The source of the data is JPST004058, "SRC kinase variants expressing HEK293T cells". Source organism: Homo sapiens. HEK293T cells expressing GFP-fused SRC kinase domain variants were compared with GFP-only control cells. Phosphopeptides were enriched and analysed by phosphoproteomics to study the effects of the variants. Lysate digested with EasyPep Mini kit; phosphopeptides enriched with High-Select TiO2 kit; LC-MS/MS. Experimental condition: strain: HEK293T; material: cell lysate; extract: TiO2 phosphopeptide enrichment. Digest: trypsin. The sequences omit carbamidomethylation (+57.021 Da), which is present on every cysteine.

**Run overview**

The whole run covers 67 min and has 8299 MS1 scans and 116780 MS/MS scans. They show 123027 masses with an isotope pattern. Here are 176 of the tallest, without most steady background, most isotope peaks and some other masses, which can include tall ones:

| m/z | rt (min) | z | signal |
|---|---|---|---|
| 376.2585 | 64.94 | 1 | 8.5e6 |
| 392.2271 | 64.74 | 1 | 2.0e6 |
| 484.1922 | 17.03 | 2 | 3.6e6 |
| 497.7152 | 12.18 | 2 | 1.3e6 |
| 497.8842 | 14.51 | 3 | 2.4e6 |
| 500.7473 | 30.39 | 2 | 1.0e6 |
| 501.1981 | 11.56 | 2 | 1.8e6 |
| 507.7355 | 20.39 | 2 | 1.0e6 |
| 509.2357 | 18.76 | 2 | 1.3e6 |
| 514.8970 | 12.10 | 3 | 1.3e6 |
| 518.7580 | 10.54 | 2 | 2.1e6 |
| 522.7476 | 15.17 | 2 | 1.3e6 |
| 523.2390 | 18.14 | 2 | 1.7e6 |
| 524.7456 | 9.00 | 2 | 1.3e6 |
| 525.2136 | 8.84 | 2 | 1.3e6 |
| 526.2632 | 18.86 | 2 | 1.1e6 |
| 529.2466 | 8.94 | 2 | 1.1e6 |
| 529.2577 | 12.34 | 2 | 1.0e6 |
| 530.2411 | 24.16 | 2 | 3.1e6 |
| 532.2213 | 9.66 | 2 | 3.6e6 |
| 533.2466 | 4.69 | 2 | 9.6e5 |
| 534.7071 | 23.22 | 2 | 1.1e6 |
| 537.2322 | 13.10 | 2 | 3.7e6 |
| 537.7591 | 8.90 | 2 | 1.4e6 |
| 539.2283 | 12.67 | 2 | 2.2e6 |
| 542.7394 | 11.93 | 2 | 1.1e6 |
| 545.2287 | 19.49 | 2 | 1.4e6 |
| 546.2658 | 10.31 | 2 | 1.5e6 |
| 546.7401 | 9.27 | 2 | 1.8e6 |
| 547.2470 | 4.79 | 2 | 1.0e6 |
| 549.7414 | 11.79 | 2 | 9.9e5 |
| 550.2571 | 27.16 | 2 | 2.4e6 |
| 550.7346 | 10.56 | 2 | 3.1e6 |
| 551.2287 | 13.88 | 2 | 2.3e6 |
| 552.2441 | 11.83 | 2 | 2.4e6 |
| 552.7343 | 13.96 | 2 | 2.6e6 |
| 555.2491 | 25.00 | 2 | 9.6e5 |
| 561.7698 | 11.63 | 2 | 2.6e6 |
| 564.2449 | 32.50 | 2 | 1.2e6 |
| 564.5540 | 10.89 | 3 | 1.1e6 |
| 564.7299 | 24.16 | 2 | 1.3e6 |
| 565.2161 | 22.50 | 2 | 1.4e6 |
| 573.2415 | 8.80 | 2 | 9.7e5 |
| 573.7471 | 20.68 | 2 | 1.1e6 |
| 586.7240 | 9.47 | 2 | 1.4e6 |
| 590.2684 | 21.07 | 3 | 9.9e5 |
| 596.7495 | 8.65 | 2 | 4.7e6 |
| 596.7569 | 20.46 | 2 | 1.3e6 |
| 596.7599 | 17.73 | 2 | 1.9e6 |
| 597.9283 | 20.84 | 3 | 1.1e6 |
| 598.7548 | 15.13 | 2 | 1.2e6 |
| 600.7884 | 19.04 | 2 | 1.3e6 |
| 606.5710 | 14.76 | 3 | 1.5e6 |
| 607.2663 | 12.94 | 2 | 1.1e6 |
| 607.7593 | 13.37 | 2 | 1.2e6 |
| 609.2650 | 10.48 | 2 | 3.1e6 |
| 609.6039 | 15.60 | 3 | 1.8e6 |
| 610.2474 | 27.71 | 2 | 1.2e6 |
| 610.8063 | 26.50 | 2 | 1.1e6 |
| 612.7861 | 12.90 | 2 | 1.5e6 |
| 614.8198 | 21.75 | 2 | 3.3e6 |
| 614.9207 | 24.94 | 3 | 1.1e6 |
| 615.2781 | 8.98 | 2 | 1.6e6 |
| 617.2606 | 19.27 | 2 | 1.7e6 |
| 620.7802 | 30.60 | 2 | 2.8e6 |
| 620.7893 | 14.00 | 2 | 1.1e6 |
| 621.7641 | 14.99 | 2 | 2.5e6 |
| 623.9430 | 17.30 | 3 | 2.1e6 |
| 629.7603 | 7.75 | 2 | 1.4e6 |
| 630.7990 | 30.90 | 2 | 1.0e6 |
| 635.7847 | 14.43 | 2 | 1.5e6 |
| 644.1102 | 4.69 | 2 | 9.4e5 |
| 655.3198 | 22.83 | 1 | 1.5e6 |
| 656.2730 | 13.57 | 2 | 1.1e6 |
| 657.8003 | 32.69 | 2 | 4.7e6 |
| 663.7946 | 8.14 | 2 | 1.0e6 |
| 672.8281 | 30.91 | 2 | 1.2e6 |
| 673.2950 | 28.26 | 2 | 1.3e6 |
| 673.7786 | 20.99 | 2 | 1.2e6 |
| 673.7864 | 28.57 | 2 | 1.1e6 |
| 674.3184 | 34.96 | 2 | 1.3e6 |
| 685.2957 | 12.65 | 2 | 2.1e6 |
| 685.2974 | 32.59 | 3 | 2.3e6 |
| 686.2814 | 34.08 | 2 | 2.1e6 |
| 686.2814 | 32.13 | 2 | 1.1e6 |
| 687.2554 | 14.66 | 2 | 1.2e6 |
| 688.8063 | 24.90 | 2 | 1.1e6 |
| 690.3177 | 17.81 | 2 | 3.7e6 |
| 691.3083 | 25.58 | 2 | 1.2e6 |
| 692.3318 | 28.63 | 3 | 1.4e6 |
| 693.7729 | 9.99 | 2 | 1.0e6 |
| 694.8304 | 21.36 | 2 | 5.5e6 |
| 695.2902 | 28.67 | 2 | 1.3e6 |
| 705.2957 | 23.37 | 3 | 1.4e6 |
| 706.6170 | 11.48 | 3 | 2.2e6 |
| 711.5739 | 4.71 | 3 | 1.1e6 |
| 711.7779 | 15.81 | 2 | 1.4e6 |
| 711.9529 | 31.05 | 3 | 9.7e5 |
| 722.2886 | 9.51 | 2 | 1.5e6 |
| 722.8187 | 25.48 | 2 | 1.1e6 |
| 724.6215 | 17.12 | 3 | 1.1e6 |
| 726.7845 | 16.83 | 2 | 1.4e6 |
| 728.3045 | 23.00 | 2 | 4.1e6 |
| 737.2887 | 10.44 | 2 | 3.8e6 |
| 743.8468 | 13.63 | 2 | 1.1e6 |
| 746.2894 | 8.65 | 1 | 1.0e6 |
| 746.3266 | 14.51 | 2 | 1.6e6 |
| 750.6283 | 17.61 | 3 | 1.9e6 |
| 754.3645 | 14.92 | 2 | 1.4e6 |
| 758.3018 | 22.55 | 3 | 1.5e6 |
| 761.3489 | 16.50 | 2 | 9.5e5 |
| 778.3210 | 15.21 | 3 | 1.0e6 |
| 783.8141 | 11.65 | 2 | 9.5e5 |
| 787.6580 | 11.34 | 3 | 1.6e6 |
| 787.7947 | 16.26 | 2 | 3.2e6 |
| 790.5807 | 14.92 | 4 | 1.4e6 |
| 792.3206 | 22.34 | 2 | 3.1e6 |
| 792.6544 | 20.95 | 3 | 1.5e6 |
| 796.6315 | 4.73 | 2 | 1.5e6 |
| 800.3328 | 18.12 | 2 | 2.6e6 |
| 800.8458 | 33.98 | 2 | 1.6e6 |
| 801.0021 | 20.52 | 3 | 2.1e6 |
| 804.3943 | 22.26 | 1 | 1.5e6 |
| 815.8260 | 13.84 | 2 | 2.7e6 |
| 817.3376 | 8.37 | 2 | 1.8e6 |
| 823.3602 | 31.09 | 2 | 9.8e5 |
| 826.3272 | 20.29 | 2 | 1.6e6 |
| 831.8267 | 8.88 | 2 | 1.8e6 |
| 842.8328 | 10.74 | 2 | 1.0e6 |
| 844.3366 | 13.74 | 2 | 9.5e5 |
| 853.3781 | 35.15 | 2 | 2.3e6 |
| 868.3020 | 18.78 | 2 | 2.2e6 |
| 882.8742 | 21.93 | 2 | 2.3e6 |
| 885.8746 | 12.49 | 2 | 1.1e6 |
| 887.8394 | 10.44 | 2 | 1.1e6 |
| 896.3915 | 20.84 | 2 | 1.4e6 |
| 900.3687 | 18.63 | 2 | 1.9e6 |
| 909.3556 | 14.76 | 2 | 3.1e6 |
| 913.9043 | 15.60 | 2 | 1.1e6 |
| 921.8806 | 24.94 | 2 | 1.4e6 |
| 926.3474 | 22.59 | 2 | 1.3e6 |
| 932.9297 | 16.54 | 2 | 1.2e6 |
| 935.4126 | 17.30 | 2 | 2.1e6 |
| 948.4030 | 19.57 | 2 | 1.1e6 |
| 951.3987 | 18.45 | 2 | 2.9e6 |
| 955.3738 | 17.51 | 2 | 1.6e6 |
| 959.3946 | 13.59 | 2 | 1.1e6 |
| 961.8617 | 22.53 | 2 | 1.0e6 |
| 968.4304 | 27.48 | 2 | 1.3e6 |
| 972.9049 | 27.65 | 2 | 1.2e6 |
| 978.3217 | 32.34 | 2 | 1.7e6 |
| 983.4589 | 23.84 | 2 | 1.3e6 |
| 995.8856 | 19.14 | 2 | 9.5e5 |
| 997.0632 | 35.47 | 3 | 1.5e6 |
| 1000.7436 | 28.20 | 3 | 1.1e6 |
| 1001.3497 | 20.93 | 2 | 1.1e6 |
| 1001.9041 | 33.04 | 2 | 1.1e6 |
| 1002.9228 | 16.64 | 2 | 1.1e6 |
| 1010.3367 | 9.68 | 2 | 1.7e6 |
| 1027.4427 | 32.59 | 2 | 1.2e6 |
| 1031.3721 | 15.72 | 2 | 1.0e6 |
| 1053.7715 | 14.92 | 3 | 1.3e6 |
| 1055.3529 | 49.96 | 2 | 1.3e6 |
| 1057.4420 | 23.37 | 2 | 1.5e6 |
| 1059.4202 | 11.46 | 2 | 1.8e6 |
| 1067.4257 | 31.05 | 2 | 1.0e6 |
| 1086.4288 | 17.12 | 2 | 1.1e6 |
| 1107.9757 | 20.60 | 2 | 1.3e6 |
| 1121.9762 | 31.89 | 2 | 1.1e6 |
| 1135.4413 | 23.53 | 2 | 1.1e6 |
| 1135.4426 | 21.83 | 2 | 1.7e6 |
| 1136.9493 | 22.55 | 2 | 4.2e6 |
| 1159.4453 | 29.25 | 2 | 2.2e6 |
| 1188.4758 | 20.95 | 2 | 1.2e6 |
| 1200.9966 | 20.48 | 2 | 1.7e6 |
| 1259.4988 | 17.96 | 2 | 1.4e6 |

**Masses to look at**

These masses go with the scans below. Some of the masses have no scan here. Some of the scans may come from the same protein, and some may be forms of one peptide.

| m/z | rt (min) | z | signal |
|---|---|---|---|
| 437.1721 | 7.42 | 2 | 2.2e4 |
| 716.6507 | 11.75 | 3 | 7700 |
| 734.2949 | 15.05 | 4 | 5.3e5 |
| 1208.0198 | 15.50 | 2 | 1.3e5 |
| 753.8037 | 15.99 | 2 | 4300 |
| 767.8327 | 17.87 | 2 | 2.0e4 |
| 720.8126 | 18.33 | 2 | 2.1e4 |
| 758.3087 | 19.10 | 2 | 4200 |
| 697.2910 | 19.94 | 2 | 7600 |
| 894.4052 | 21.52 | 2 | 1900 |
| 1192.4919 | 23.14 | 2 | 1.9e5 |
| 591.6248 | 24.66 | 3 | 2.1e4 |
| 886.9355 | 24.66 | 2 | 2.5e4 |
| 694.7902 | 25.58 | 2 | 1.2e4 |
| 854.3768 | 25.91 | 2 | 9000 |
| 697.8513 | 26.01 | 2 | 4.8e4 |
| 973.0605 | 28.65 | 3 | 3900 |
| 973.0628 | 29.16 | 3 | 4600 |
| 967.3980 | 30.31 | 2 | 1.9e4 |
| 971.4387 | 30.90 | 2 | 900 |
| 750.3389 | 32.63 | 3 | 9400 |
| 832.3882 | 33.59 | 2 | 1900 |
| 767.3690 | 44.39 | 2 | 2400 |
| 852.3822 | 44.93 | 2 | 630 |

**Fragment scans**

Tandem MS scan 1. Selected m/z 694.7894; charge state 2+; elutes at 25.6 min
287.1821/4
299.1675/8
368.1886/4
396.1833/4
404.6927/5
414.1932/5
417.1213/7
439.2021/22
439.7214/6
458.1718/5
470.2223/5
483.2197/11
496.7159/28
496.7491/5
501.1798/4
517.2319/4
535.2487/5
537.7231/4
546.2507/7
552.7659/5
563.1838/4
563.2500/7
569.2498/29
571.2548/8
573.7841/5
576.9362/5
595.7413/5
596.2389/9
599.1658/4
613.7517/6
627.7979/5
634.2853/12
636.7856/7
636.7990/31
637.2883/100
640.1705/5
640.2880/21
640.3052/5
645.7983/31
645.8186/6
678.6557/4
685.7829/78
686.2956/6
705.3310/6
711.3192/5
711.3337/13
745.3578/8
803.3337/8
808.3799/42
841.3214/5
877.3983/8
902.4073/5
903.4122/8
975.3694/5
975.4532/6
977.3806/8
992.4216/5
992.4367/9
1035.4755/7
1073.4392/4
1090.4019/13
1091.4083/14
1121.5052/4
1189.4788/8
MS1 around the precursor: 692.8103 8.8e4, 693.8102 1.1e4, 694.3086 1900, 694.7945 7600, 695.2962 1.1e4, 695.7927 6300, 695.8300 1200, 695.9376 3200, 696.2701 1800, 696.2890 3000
Peak assignments: 569.2498: y4, 640.2880: y5, 711.3192: y6, 808.3799: y7, 404.6927: y7(2+), 975.3694: y8, 1090.4019: y9, 1189.4788: y10, 299.1675: b3, 414.1932: b4, 877.3983: y8-98, 439.2021: y8-98(2+), 992.4216: y9-98, 496.7159: y9-98(2+), 546.2507: y10-98(2+), 396.1833: b4-18, 483.2197: b5-98, 563.1838: b5-18, 645.7983: prec-98(2+), 685.7829: prec-18(2+), 1091.4083: y9+i
Leading candidate: QAVDS(+79.97)PAASFCR
Assignment confidence: 0.99
Source protein: Nucleolar protein 6 (NOL6, Q9H6R4)

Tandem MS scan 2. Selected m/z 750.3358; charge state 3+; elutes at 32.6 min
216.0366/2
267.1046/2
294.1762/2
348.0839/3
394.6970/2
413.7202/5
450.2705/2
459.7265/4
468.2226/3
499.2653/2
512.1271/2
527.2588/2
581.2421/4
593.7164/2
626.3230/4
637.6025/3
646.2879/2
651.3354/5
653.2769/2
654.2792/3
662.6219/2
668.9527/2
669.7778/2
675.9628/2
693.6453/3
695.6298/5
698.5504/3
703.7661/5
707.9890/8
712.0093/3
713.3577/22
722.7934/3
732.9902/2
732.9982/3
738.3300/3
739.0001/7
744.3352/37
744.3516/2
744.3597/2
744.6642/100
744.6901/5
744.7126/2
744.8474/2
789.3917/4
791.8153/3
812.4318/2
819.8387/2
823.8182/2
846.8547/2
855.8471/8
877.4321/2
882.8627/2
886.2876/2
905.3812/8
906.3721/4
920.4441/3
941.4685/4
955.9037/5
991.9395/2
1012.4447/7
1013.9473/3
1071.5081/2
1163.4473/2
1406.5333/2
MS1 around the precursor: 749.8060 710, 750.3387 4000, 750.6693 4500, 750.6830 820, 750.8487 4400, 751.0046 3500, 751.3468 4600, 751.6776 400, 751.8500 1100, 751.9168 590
Peak assignments: 626.3230: y5, 713.3577: y6, 413.7202: y7(2+), 941.4685: y8, 722.7934: y11(2+), 855.8471: y13(2+), 905.3812: y14(2+), 955.9037: y15(2+), 637.6025: y15(3+), 1012.4447: y16(2+), 651.3354: b6-17, 394.6970: b7-17(2+), 459.7265: b8-18(2+), 581.2421: b9-18(2+), 1406.5333: b11-17, 703.7661: b11-17(2+), 744.3352: prec-18(3+), 744.6642: prec-17(3+)
Leading candidate: QPLTVEHMY(+79.97)EDISQDHVK
Assignment confidence: 0.99
Source protein: Ubiquitin-like-conjugating enzyme ATG3 (ATG3, Q9NT62)

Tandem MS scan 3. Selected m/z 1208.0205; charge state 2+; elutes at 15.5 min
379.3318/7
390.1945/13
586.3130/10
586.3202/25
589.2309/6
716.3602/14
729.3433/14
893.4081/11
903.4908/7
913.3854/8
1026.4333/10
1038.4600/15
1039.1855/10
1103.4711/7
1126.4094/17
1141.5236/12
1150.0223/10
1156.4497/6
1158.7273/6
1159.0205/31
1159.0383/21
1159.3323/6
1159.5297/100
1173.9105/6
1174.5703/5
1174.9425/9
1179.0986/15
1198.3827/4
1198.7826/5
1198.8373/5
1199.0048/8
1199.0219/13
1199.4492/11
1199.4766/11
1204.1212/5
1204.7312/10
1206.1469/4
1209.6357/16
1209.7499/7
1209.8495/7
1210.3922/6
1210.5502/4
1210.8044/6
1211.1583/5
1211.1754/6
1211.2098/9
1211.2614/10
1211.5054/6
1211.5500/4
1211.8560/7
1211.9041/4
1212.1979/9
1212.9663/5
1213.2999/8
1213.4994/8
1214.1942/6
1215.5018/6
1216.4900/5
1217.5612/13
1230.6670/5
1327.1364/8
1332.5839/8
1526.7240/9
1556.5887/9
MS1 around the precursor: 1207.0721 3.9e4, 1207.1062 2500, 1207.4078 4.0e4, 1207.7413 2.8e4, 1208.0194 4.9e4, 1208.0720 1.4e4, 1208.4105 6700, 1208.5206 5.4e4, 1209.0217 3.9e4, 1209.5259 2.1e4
Peak assignments: 390.1945: y3, 586.3202: y5, 1217.5612: y11, 1332.5839: y12, 1026.4333: b9, 1159.0383: prec-98(2+), 1199.0219: prec-18(2+)
Leading candidate: S(+79.97)TVTGERQSGDGQESTEPVENK
Assignment confidence: 0.45
Lower-ranked matches: ST(+79.97)VTGERQSGDGQESTEPVENK (0.05); none of these (0.50)
Source protein: Protein CASC3 (CASC3, O15234), if the peptide is right

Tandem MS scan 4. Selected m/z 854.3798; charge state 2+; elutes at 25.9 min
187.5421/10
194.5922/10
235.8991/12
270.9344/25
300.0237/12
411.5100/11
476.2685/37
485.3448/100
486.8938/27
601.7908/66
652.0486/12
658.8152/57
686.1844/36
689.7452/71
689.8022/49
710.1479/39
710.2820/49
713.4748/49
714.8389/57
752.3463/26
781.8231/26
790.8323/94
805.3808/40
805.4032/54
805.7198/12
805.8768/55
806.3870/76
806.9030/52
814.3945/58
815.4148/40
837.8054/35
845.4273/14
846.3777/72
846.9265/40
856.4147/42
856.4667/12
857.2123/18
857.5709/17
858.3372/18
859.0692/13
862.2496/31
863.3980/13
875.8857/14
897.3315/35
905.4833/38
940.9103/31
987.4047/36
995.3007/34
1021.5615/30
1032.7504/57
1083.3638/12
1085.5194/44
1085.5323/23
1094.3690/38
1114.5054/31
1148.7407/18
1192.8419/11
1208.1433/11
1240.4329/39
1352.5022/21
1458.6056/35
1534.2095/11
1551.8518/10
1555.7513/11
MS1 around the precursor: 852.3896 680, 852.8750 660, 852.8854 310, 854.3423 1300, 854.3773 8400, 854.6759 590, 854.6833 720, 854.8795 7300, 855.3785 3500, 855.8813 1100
Peak assignments: 485.3448: y4, 1085.5323: y8, 995.3007: b6, 1094.3690: b7, 805.3808: prec-98(2+), 805.8768: prec-98(2+)+i
Leading candidate: HLY(+79.97)EEY(+79.97)VEKPLK
Assignment confidence: 0.90
Source protein: Bromodomain-containing protein 7 (BRD7, Q9NPI1)

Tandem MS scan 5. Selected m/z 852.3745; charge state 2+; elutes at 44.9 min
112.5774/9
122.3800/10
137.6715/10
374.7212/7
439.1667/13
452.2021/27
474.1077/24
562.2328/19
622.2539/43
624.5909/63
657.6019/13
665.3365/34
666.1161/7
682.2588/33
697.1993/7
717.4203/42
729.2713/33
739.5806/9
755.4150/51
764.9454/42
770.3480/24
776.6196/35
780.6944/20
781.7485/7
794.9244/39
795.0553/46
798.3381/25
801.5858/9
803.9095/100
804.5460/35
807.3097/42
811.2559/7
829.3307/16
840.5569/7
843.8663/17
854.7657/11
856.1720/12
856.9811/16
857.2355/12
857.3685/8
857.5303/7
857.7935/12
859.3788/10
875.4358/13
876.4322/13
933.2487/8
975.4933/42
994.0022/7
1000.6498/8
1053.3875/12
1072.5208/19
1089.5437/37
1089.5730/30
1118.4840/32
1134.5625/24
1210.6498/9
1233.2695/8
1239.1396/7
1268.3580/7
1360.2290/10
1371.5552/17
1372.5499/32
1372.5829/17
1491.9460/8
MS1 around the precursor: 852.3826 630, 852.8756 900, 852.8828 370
Peak assignments: 876.4322: y6, 975.4933: y7, 1089.5437: y8, 729.2713: b5, 1371.5552: b10, 1072.5208: y8-17, 843.8663: prec-17(2+)
Leading candidate: (-17.03)-QFY(+79.97)INVEREEWK
Assignment confidence: 0.90
Source protein: Eukaryotic initiation factor 4A-I (EIF4A1, P60842) (or a close relative)

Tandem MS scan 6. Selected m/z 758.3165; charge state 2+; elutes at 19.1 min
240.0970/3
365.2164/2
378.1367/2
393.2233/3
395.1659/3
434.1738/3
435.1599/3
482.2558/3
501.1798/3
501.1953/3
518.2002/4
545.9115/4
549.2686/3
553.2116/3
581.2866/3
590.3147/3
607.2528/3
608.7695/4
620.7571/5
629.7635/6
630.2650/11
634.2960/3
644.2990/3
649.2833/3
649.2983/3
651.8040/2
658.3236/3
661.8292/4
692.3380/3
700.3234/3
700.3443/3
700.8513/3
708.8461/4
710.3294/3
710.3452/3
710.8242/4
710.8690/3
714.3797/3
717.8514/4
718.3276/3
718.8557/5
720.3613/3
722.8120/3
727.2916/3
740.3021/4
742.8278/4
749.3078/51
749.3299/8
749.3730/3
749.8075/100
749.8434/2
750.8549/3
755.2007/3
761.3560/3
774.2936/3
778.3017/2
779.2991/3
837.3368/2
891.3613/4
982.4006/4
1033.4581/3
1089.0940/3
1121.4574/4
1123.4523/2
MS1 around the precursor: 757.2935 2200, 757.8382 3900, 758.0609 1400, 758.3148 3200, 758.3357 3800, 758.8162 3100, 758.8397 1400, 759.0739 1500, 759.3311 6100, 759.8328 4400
Peak assignments: 518.2002: y3, 891.3613: y6, 1121.4574: y8, 629.7635: y9(2+), 395.1659: b3, 501.1798: y3-17, 620.7571: y9-18(2+), 240.0970: b2-18, 378.1367: b3-17, 607.2528: b5-18, 749.3078: prec-18(2+), 749.8075: prec-17(2+)
Leading candidate: QEHTELMEQY(+79.97)K
Assignment confidence: 0.90
Source protein: Calcium-binding and coiled-coil domain-containing protein 1 (CALCOCO1, Q9P1Z2)

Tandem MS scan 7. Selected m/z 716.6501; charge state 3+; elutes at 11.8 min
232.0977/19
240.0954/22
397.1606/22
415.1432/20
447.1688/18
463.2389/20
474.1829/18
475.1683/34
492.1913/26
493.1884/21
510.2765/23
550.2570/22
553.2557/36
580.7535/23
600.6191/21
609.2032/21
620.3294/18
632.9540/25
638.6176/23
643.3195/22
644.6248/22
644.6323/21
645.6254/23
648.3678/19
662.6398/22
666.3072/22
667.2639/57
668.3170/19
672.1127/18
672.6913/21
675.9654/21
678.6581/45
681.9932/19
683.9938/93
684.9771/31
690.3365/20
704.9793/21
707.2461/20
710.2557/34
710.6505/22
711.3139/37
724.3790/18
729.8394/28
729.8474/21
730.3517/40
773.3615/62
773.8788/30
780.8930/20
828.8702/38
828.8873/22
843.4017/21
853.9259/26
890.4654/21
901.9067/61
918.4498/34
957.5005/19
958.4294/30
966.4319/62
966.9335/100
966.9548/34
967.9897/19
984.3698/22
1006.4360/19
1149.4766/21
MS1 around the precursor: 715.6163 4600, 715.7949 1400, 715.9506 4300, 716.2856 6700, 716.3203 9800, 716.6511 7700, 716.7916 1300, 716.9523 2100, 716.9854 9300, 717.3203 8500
Peak assignments: -
Leading candidate: none found

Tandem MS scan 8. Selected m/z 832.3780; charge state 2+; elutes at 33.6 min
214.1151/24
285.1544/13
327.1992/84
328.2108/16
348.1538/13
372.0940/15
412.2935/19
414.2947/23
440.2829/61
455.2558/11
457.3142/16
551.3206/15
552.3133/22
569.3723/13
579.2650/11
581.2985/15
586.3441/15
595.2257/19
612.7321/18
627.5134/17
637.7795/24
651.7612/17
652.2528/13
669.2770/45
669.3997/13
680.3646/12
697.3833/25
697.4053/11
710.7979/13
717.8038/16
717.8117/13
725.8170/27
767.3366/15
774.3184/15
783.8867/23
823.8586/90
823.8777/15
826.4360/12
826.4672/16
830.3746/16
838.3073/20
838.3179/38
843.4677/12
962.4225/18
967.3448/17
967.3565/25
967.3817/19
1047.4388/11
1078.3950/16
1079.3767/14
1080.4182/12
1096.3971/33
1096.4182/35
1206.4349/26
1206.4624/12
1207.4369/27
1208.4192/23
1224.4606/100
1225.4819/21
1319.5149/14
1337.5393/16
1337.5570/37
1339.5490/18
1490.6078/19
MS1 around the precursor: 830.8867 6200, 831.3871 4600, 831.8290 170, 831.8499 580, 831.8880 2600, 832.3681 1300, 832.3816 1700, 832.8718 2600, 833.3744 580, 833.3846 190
Peak assignments: 838.3179: y5, 967.3565: y6, 1096.3971: y7, 1224.4606: y8, 612.7321: y8(2+), 1337.5393: y9, 669.2770: y9(2+), 725.8170: y10(2+), 214.1151: b2, 327.1992: b3, 440.2829: b4, 697.3833: b6, 826.4360: b7, 1078.3950: y7-18, 1079.3767: y7-17, 1206.4349: y8-18, 1207.4369: y8-17, 1319.5149: y9-18, 774.3184: y11-17(2+), 551.3206: b5-17, 680.3646: b6-17, 412.2935: a4, 823.8586: prec-17(2+), 372.0940: Y(+79.97)Q internal
Leading candidate: VNIIQEEY(+79.97)QEYR
Assignment confidence: 0.80
Lower-ranked matches: VNIIQEEYQEY(+79.97)R (0.20)
Source protein: DIS3-like exonuclease 1 (DIS3L, Q8TF46)

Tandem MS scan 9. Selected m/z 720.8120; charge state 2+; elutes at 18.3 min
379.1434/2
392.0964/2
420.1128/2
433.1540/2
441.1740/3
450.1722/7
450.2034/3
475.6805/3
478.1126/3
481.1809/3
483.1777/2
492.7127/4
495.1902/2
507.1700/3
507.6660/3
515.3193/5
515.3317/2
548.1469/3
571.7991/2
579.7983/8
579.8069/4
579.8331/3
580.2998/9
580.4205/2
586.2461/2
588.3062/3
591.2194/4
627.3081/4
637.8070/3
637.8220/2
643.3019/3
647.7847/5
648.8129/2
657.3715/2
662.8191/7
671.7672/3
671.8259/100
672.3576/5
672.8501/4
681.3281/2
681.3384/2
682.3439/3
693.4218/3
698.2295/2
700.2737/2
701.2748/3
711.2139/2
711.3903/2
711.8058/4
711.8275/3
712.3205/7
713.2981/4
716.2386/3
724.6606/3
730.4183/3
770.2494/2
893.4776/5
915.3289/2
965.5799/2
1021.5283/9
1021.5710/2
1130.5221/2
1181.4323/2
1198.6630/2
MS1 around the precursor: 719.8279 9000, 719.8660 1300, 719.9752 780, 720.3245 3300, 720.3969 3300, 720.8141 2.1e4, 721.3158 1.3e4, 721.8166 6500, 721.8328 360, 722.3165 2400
Peak assignments: 515.3193: y5, 730.4183: y7, 893.4776: y8, 1021.5283: y10, 579.7983: y11(2+), 548.1469: b5, 711.2139: b6, 507.1700: b9(2+), 1181.4323: b11, 591.2194: b11(2+), 379.1434: b4-98, 450.1722: b5-98, 700.2737: b7-98, 392.0964: a3, 671.8259: prec-98(2+), 711.8058: prec-18(2+), 580.2998: y11(2+)+i
Leading candidate: S(+79.97)DHGAYSQSPAIK
Assignment confidence: 0.99
Source protein: DDB1- and CUL4-associated factor 1 (DCAF1, Q9Y4B6)

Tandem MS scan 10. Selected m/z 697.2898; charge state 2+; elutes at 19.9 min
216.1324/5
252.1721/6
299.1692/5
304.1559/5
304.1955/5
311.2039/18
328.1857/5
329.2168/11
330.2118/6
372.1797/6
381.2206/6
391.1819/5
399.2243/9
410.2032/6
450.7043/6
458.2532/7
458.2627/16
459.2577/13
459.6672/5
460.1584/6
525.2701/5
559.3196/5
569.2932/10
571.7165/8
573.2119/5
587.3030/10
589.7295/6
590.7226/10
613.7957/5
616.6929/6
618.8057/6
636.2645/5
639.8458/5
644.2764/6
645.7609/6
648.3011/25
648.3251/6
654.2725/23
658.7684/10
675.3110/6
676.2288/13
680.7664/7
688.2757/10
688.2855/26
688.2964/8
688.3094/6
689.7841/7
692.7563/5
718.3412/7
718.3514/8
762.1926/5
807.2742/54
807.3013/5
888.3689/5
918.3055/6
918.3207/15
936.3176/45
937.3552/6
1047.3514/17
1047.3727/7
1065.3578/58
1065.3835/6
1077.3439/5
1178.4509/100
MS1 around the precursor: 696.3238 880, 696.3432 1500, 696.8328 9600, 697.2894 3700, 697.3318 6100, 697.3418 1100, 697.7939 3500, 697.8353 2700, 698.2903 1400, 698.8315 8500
Peak assignments: 304.1559: y2, 676.2288: y4, 807.2742: y5, 936.3176: y6, 1065.3578: y7, 1178.4509: y8, 589.7295: y8(2+), 216.1324: b2, 329.2168: b3, 458.2627: b4, 587.3030: b5, 718.3412: b6, 918.3055: y6-18, 1047.3514: y7-18, 311.2039: b3-18, 569.2932: b5-18, 648.3011: prec-98(2+), 688.2855: prec-18(2+)
Leading candidate: SKLEEMY(+79.97)EER
Assignment confidence: 0.99
Source protein: Kinesin-like protein KIF15 (KIF15, Q9NS87)

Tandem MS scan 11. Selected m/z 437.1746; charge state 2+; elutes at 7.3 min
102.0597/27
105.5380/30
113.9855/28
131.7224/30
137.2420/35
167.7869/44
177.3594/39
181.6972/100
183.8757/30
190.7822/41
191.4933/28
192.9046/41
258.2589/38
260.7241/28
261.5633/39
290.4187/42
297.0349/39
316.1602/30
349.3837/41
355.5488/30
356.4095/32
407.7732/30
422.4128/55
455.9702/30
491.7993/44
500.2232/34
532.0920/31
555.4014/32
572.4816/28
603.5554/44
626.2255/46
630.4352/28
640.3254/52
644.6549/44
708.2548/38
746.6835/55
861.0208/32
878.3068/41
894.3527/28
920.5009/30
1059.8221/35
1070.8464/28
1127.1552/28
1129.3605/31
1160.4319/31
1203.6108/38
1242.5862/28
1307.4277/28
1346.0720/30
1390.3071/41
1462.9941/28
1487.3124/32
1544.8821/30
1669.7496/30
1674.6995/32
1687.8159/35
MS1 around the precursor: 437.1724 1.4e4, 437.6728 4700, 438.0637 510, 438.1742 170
Peak assignments: -
Leading candidate: no reliable match

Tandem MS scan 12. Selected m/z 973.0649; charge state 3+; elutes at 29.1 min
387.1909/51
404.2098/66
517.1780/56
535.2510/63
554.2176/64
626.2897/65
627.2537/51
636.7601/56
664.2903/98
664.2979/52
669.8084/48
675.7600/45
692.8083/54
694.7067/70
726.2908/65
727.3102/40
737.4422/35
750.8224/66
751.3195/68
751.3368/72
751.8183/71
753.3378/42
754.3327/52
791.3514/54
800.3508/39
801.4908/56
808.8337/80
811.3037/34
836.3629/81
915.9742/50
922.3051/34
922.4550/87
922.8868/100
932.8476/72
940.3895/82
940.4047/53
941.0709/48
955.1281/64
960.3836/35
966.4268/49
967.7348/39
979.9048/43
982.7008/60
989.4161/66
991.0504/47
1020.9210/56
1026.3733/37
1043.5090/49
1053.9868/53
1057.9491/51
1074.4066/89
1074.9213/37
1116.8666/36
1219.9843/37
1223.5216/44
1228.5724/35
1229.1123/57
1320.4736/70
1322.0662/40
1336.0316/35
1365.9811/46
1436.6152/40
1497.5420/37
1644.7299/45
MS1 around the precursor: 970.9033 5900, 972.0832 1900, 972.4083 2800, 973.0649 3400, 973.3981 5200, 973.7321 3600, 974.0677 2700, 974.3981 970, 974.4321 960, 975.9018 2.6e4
Peak assignments: 404.2098: y3, 535.2510: y4, 664.2979: y5, 751.3368: y6, 966.4268: y8, 922.8868: y16(2+), 979.9048: y17(2+), 1336.0316: y23(2+), 692.8083: b12(2+), 387.1909: y3-17, 627.2537: b11-18(2+), 791.3514: b14-17(2+), 1074.9213: b19-18(2+), 940.4047: prec-98(3+)
Leading candidate: FVENGCHDNPTLDVAS(+79.97)DSQSEMQEK
Assignment confidence: 0.70
Lower-ranked matches: FVENGCHDNPT(+79.97)LDVASDSQSEMQEK (0.15); none of these (0.15)
Source protein: Podocalyxin-like protein 2 (PODXL2, Q9NZ53)

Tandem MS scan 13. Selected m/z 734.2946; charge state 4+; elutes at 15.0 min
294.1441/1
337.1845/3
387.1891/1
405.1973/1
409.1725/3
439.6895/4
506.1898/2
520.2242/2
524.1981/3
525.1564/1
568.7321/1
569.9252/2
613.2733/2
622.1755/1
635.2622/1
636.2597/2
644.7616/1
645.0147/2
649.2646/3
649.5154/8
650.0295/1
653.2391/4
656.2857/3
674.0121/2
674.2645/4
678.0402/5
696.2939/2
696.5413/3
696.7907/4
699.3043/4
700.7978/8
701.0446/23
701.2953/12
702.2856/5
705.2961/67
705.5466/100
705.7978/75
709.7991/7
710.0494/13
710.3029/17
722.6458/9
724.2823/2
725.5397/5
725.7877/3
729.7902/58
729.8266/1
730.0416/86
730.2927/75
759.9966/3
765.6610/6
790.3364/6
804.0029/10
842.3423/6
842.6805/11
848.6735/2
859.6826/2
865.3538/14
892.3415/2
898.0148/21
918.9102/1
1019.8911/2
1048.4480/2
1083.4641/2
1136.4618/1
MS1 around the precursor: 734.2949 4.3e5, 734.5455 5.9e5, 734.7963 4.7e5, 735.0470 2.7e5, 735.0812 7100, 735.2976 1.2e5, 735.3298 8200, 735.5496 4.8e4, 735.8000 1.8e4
Peak assignments: -
Leading candidate: none found

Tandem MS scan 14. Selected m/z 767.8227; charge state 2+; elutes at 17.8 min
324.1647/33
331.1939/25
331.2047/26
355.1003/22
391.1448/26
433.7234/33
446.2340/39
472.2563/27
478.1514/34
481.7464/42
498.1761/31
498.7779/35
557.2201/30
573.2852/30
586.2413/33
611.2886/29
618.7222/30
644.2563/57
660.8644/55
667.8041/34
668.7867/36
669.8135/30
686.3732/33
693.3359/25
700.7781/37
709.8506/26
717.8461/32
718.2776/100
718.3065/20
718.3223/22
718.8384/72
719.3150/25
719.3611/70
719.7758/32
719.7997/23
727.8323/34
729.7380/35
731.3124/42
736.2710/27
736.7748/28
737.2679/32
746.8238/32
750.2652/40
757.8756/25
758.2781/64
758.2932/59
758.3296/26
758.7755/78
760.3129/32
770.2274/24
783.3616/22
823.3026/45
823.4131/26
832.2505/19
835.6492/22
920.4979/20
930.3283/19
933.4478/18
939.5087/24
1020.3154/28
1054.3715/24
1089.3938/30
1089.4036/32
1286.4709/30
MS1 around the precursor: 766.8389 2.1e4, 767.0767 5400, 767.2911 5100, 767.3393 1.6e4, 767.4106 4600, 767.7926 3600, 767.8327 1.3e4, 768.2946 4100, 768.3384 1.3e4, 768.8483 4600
Peak assignments: 446.2340: y4, 433.7234: y7(2+), 832.2505: b6, 1089.4036: b8, 481.7464: y8-18(2+), 718.8384: prec-98(2+)
Leading candidate: (-17.03)-QY(+79.97)AENYTRPSSR
Assignment confidence: 0.55
Lower-ranked matches: (-17.03)-QYAENY(+79.97)TRPSSR (0.30); none of these (0.15)
Source protein: Leucine-rich repeat flightless-interacting protein 2 (LRRFIP2, Q9Y608)

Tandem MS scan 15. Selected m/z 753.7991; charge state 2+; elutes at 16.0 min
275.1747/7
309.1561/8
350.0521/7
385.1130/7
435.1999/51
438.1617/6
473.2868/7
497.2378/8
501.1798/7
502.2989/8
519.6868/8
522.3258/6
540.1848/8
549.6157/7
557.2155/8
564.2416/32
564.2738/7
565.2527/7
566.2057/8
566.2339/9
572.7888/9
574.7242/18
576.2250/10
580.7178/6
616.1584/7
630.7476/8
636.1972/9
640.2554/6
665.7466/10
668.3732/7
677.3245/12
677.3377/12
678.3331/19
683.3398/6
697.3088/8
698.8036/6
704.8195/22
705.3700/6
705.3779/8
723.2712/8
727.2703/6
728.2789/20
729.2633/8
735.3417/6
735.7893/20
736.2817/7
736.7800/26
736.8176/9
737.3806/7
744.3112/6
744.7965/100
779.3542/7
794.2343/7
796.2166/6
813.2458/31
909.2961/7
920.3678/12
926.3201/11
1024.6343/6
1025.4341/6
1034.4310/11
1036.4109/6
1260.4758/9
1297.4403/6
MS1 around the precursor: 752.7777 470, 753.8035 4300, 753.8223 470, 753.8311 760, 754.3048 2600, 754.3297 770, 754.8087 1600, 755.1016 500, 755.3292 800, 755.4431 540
Peak assignments: 275.1747: y2, 435.1999: y3, 564.2416: y4, 677.3245: y5, 574.7242: y8(2+), 566.2057: y8-17(2+), 813.2458: b6-17, 926.3201: b7-17, 744.7965: prec-18(2+)
Leading candidate: QTENNY(+79.97)LECQK
Assignment confidence: 0.95
Source protein: SH3 domain-containing protein 19 (SH3D19, Q5HYK7)

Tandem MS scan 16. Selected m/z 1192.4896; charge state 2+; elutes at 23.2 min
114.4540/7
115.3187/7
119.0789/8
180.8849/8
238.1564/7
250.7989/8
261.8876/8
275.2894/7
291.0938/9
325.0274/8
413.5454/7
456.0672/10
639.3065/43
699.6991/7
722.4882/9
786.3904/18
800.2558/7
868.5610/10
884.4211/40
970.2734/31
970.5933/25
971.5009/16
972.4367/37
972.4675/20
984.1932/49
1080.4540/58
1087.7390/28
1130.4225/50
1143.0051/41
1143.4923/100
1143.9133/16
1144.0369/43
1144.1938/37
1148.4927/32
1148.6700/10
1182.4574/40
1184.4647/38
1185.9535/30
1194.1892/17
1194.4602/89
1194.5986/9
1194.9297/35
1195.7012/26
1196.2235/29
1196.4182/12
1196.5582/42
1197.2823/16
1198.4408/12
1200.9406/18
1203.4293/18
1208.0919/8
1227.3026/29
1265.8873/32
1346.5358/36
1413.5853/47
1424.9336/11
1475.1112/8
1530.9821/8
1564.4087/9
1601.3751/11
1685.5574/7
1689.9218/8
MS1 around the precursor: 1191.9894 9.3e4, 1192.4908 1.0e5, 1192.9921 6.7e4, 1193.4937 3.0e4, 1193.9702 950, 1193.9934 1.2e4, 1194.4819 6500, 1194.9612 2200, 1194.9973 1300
Peak assignments: -
Leading candidate: not identified

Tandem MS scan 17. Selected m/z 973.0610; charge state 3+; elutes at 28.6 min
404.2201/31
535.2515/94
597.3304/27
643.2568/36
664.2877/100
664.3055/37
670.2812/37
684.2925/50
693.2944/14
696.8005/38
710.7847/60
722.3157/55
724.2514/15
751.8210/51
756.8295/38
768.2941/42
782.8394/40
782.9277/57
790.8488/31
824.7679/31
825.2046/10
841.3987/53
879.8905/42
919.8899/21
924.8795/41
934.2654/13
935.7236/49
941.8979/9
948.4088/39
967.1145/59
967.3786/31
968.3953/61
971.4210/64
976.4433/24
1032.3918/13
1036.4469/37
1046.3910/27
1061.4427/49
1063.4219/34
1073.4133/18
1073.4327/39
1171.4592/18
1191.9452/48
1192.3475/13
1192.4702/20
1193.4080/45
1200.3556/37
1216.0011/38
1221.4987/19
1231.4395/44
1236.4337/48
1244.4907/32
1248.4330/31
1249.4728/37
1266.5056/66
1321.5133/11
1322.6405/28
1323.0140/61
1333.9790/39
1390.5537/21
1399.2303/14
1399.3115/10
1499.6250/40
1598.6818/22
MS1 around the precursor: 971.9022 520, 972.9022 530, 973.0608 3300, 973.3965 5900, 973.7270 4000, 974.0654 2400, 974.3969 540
Peak assignments: 404.2201: y3, 535.2515: y4, 664.3055: y5, 1046.3910: y8, 1248.4330: y10, 1073.4133: b9, 1499.6250: b13, 1598.6818: b14, 1191.9452: b21(2+), 1321.5133: b23(2+), 948.4088: y8-98, 1063.4219: y9-98, 1231.4395: y10-17, 1221.4987: y11-98, 684.2925: b12-17(2+), 790.8488: b14-18(2+), 967.3786: prec-17(3+)
Leading candidate: FVENGCHDNPTLDVASDS(+79.97)QSEMQEK
Assignment confidence: 0.60
Lower-ranked matches: FVENGCHDNPTLDVASDSQS(+79.97)EMQEK (0.30)
Source protein: Podocalyxin-like protein 2 (PODXL2, Q9NZ53)

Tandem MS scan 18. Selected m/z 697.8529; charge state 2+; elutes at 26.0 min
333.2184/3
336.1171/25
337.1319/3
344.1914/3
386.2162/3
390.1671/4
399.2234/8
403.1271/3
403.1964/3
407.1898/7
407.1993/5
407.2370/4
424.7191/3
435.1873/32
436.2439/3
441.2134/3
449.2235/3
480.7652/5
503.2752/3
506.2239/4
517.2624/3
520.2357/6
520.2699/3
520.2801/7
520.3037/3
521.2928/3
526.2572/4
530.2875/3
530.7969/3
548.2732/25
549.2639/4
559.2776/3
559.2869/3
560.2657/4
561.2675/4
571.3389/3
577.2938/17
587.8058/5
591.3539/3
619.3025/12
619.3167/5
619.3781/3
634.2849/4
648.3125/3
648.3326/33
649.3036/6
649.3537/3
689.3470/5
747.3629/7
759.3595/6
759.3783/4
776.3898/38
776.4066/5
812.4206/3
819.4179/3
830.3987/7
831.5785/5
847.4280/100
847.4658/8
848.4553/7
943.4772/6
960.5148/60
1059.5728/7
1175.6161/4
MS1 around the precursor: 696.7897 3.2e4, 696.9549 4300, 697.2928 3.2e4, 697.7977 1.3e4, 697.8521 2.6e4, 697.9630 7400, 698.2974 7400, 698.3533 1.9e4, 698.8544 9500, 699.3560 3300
Peak assignments: 577.2938: y6, 648.3326: y7, 776.3898: y8, 847.4280: y9, 960.5148: y10, 480.7652: y10(2+), 1059.5728: y11, 530.2875: y11(2+), 587.8058: y12(2+), 336.1171: b3, 435.1873: b4, 548.2732: b5, 619.3025: b6, 747.3629: b7, 344.1914: y4-18, 559.2869: y6-18, 560.2657: y6-17, 759.3595: y8-17, 830.3987: y9-17, 943.4772: y10-17, 521.2928: y11-18(2+), 407.1898: a4, 520.2801: a5, 689.3470: prec-17(2+), 399.2234: DVIA internal
Leading candidate: GYDVIAQAQSGTGK
Assignment confidence: 0.99
Source protein: Eukaryotic initiation factor 4A-I (EIF4A1, P60842) (or a close relative)

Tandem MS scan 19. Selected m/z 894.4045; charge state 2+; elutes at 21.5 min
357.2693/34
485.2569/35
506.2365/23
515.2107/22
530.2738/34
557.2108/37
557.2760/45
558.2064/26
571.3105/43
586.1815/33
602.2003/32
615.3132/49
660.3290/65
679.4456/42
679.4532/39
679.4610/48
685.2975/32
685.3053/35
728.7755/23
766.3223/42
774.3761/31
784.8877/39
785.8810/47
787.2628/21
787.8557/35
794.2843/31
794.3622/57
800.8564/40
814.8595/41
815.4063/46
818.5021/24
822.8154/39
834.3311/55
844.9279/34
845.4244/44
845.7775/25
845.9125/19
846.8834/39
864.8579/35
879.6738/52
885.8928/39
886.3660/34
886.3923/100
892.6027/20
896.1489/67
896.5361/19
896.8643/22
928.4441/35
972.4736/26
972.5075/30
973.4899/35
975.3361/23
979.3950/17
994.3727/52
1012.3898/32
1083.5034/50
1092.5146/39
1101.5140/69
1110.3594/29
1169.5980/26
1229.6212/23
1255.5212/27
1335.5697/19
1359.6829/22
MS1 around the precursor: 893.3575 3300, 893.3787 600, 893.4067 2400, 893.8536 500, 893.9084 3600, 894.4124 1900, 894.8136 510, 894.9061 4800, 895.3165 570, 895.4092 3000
Peak assignments: 660.3290: y5, 774.3761: y6, 972.4736: y8, 1101.5140: y9, 1229.6212: y10, 615.3132: y10(2+), 557.2108: b4, 685.2975: b5, 1255.5212: b10, 1083.5034: y9-18
Leading candidate: AELY(+79.97)KEPTNEELNR with an M+2 precursor
Assignment confidence: 0.55
Lower-ranked matches: none of these (0.45)
Source protein: Nucleolar protein 6 (NOL6, Q9H6R4), if the peptide is right

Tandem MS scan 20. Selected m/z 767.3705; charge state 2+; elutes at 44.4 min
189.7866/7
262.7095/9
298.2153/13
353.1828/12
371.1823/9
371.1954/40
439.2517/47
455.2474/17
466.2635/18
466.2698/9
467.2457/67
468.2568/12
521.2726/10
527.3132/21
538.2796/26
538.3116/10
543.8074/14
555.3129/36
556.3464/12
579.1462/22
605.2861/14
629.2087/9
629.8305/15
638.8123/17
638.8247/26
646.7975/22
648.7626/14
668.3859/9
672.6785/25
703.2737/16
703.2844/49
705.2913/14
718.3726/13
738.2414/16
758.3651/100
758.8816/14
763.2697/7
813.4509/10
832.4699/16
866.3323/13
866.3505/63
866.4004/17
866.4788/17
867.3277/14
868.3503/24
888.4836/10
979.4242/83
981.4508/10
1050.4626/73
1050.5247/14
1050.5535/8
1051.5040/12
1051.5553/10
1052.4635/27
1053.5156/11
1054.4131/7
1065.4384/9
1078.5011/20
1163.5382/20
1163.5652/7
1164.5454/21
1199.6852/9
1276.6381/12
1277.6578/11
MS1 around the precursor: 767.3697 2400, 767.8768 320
Peak assignments: 703.2844: y5, 866.3505: y6, 979.4242: y7, 1050.4626: y8, 1163.5382: y9, 1276.6381: y10, 638.8247: y10(2+), 371.1954: b3, 555.3129: b5, 668.3859: b6, 888.4836: b8, 353.1828: b3-18, 466.2635: b4-18, 467.2457: b4-17, 538.2796: b5-17, 813.4509: b7-18, 718.3726: prec-98(2+), 758.3651: prec-18(2+), 298.2153: LIA internal, 579.1462: YGY(+79.97)D internal, 1164.5454: y9+i
Leading candidate: QELIALYGY(+79.97)DIR
Assignment confidence: 0.99
Source protein: Protein CASC3 (CASC3, O15234)

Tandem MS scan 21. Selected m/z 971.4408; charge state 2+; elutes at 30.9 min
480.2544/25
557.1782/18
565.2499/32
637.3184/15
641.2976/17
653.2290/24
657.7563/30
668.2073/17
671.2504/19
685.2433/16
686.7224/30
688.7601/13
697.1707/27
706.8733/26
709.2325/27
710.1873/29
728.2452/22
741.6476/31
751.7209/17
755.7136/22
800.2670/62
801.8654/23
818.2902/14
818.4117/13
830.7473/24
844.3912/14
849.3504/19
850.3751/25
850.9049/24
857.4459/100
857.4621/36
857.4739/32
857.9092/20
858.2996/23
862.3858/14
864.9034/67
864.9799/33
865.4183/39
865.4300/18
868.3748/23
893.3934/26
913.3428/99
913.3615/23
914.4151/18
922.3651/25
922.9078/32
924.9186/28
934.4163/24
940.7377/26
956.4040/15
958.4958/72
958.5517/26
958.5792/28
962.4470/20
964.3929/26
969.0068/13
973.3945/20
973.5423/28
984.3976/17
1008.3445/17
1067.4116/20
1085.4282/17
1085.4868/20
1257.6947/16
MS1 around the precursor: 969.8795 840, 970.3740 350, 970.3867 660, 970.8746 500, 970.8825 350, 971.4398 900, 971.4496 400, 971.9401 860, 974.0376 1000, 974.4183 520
Peak assignments: 857.4459: y9, 958.4958: y10, 557.1782: b5, 685.2433: b6, 800.2670: b7, 913.3428: b8, 984.3976: b9, 1085.4282: b10, 668.2073: b6-17, 1067.4116: b10-18, 962.4470: prec-18(2+)
Leading candidate: Y(+79.97)GAGQQDLATPLESGAGAR
Assignment confidence: 0.90
Source protein: Homeobox protein aristaless-like 4 (ALX4, Q9H161)

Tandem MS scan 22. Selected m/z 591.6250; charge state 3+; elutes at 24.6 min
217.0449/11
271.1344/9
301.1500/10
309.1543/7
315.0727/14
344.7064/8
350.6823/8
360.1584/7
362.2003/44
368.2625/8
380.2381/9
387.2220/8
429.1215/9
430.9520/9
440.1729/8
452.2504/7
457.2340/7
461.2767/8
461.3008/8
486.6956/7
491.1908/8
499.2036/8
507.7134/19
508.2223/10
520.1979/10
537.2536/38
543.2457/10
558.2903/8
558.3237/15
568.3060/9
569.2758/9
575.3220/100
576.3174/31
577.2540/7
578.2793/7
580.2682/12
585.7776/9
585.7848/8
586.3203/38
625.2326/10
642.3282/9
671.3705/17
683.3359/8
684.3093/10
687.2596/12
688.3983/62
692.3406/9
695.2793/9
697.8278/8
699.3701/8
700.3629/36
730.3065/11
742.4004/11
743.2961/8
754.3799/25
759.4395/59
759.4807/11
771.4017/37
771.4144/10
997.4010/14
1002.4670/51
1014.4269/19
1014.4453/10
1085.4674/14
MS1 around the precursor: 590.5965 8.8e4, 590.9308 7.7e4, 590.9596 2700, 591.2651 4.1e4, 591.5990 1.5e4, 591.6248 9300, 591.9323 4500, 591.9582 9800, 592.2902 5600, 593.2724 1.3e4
Peak assignments: 362.2003: y3, 461.2767: y4, 575.3220: y5, 688.3983: y6, 344.7064: y6(2+), 759.4395: y7, 1002.4670: y8, 537.2536: y9(2+), 586.3203: b6, 700.3629: b7, 350.6823: b7(2+), 771.4017: b8, 1014.4269: b9, 507.7134: b9(2+), 1085.4674: b10, 543.2457: b10(2+), 558.2903: y5-17, 671.3705: y6-17, 742.4004: y7-17, 568.3060: b6-18, 683.3359: b7-17, 754.3799: b8-17, 997.4010: b9-17, 499.2036: b9-17(2+), 697.8278: b13-17(2+), 558.3237: a6, 301.1500: SVN internal, 315.0727: AY(+79.97) internal
Leading candidate: KVDGSVNAY(+79.97)AINVSQK
Assignment confidence: 0.99
Source protein: U4/U6.U5 small nuclear ribonucleoprotein 27 kDa protein (SNRNP27, Q8WVK2)

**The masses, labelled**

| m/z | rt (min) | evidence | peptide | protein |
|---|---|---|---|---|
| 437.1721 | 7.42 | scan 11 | not assigned | - |
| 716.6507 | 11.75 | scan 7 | not assigned | - |
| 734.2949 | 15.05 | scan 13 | not assigned | - |
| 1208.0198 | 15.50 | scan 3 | S(+79.97)TVTGERQSGDGQESTEPVENK (only a guess) | CASC3, if the peptide is right |
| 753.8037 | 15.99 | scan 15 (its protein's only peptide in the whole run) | QTENNY(+79.97)LECQK | SH3D19 (rests on one peptide) |
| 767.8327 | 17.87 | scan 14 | (-17.03)-QY(+79.97)AENYTRPSSR (site uncertain) | LRRFIP2 |
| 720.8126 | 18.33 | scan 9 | S(+79.97)DHGAYSQSPAIK | DCAF1 |
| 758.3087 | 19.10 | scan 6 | QEHTELMEQY(+79.97)K | CALCOCO1 |
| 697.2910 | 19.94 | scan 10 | SKLEEMY(+79.97)EER | KIF15 |
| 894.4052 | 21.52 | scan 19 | AELY(+79.97)KEPTNEELNR with an M+2 precursor (uncertain) | NOL6, if the peptide is right |
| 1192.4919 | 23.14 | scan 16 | not assigned | - |
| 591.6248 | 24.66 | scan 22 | KVDGSVNAY(+79.97)AINVSQK | SNRNP27 |
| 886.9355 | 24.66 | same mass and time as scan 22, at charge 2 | KVDGSVNAY(+79.97)AINVSQK | SNRNP27 |
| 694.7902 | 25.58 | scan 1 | QAVDS(+79.97)PAASFCR | NOL6 |
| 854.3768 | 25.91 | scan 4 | HLY(+79.97)EEY(+79.97)VEKPLK | BRD7 |
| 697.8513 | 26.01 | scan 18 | GYDVIAQAQSGTGK | EIF4A1 (or a close relative) |
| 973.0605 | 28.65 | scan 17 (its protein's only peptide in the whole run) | FVENGCHDNPTLDVASDS(+79.97)QSEMQEK (site uncertain) | PODXL2 (rests on one peptide) |
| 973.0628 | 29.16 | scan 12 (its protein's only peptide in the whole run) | FVENGCHDNPTLDVAS(+79.97)DSQSEMQEK (site uncertain) | PODXL2 (rests on one peptide) |
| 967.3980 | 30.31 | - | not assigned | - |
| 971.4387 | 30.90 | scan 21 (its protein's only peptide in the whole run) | Y(+79.97)GAGQQDLATPLESGAGAR | ALX4 (rests on one peptide) |
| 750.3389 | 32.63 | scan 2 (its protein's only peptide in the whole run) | QPLTVEHMY(+79.97)EDISQDHVK | ATG3 (rests on one peptide) |
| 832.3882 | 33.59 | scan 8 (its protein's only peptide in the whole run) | VNIIQEEY(+79.97)QEYR (site uncertain) | DIS3L (rests on one peptide) |
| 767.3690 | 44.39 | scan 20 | QELIALYGY(+79.97)DIR | CASC3 |
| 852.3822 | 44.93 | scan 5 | (-17.03)-QFY(+79.97)INVEREEWK | EIF4A1 (or a close relative) |

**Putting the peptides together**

- Scans 5 and 18: 2 peptides of Eukaryotic initiation factor 4A-I (EIF4A1, P60842). These scans cover residues 69-82 and 248-259 of its 406 residues. Each could also come from a close relative.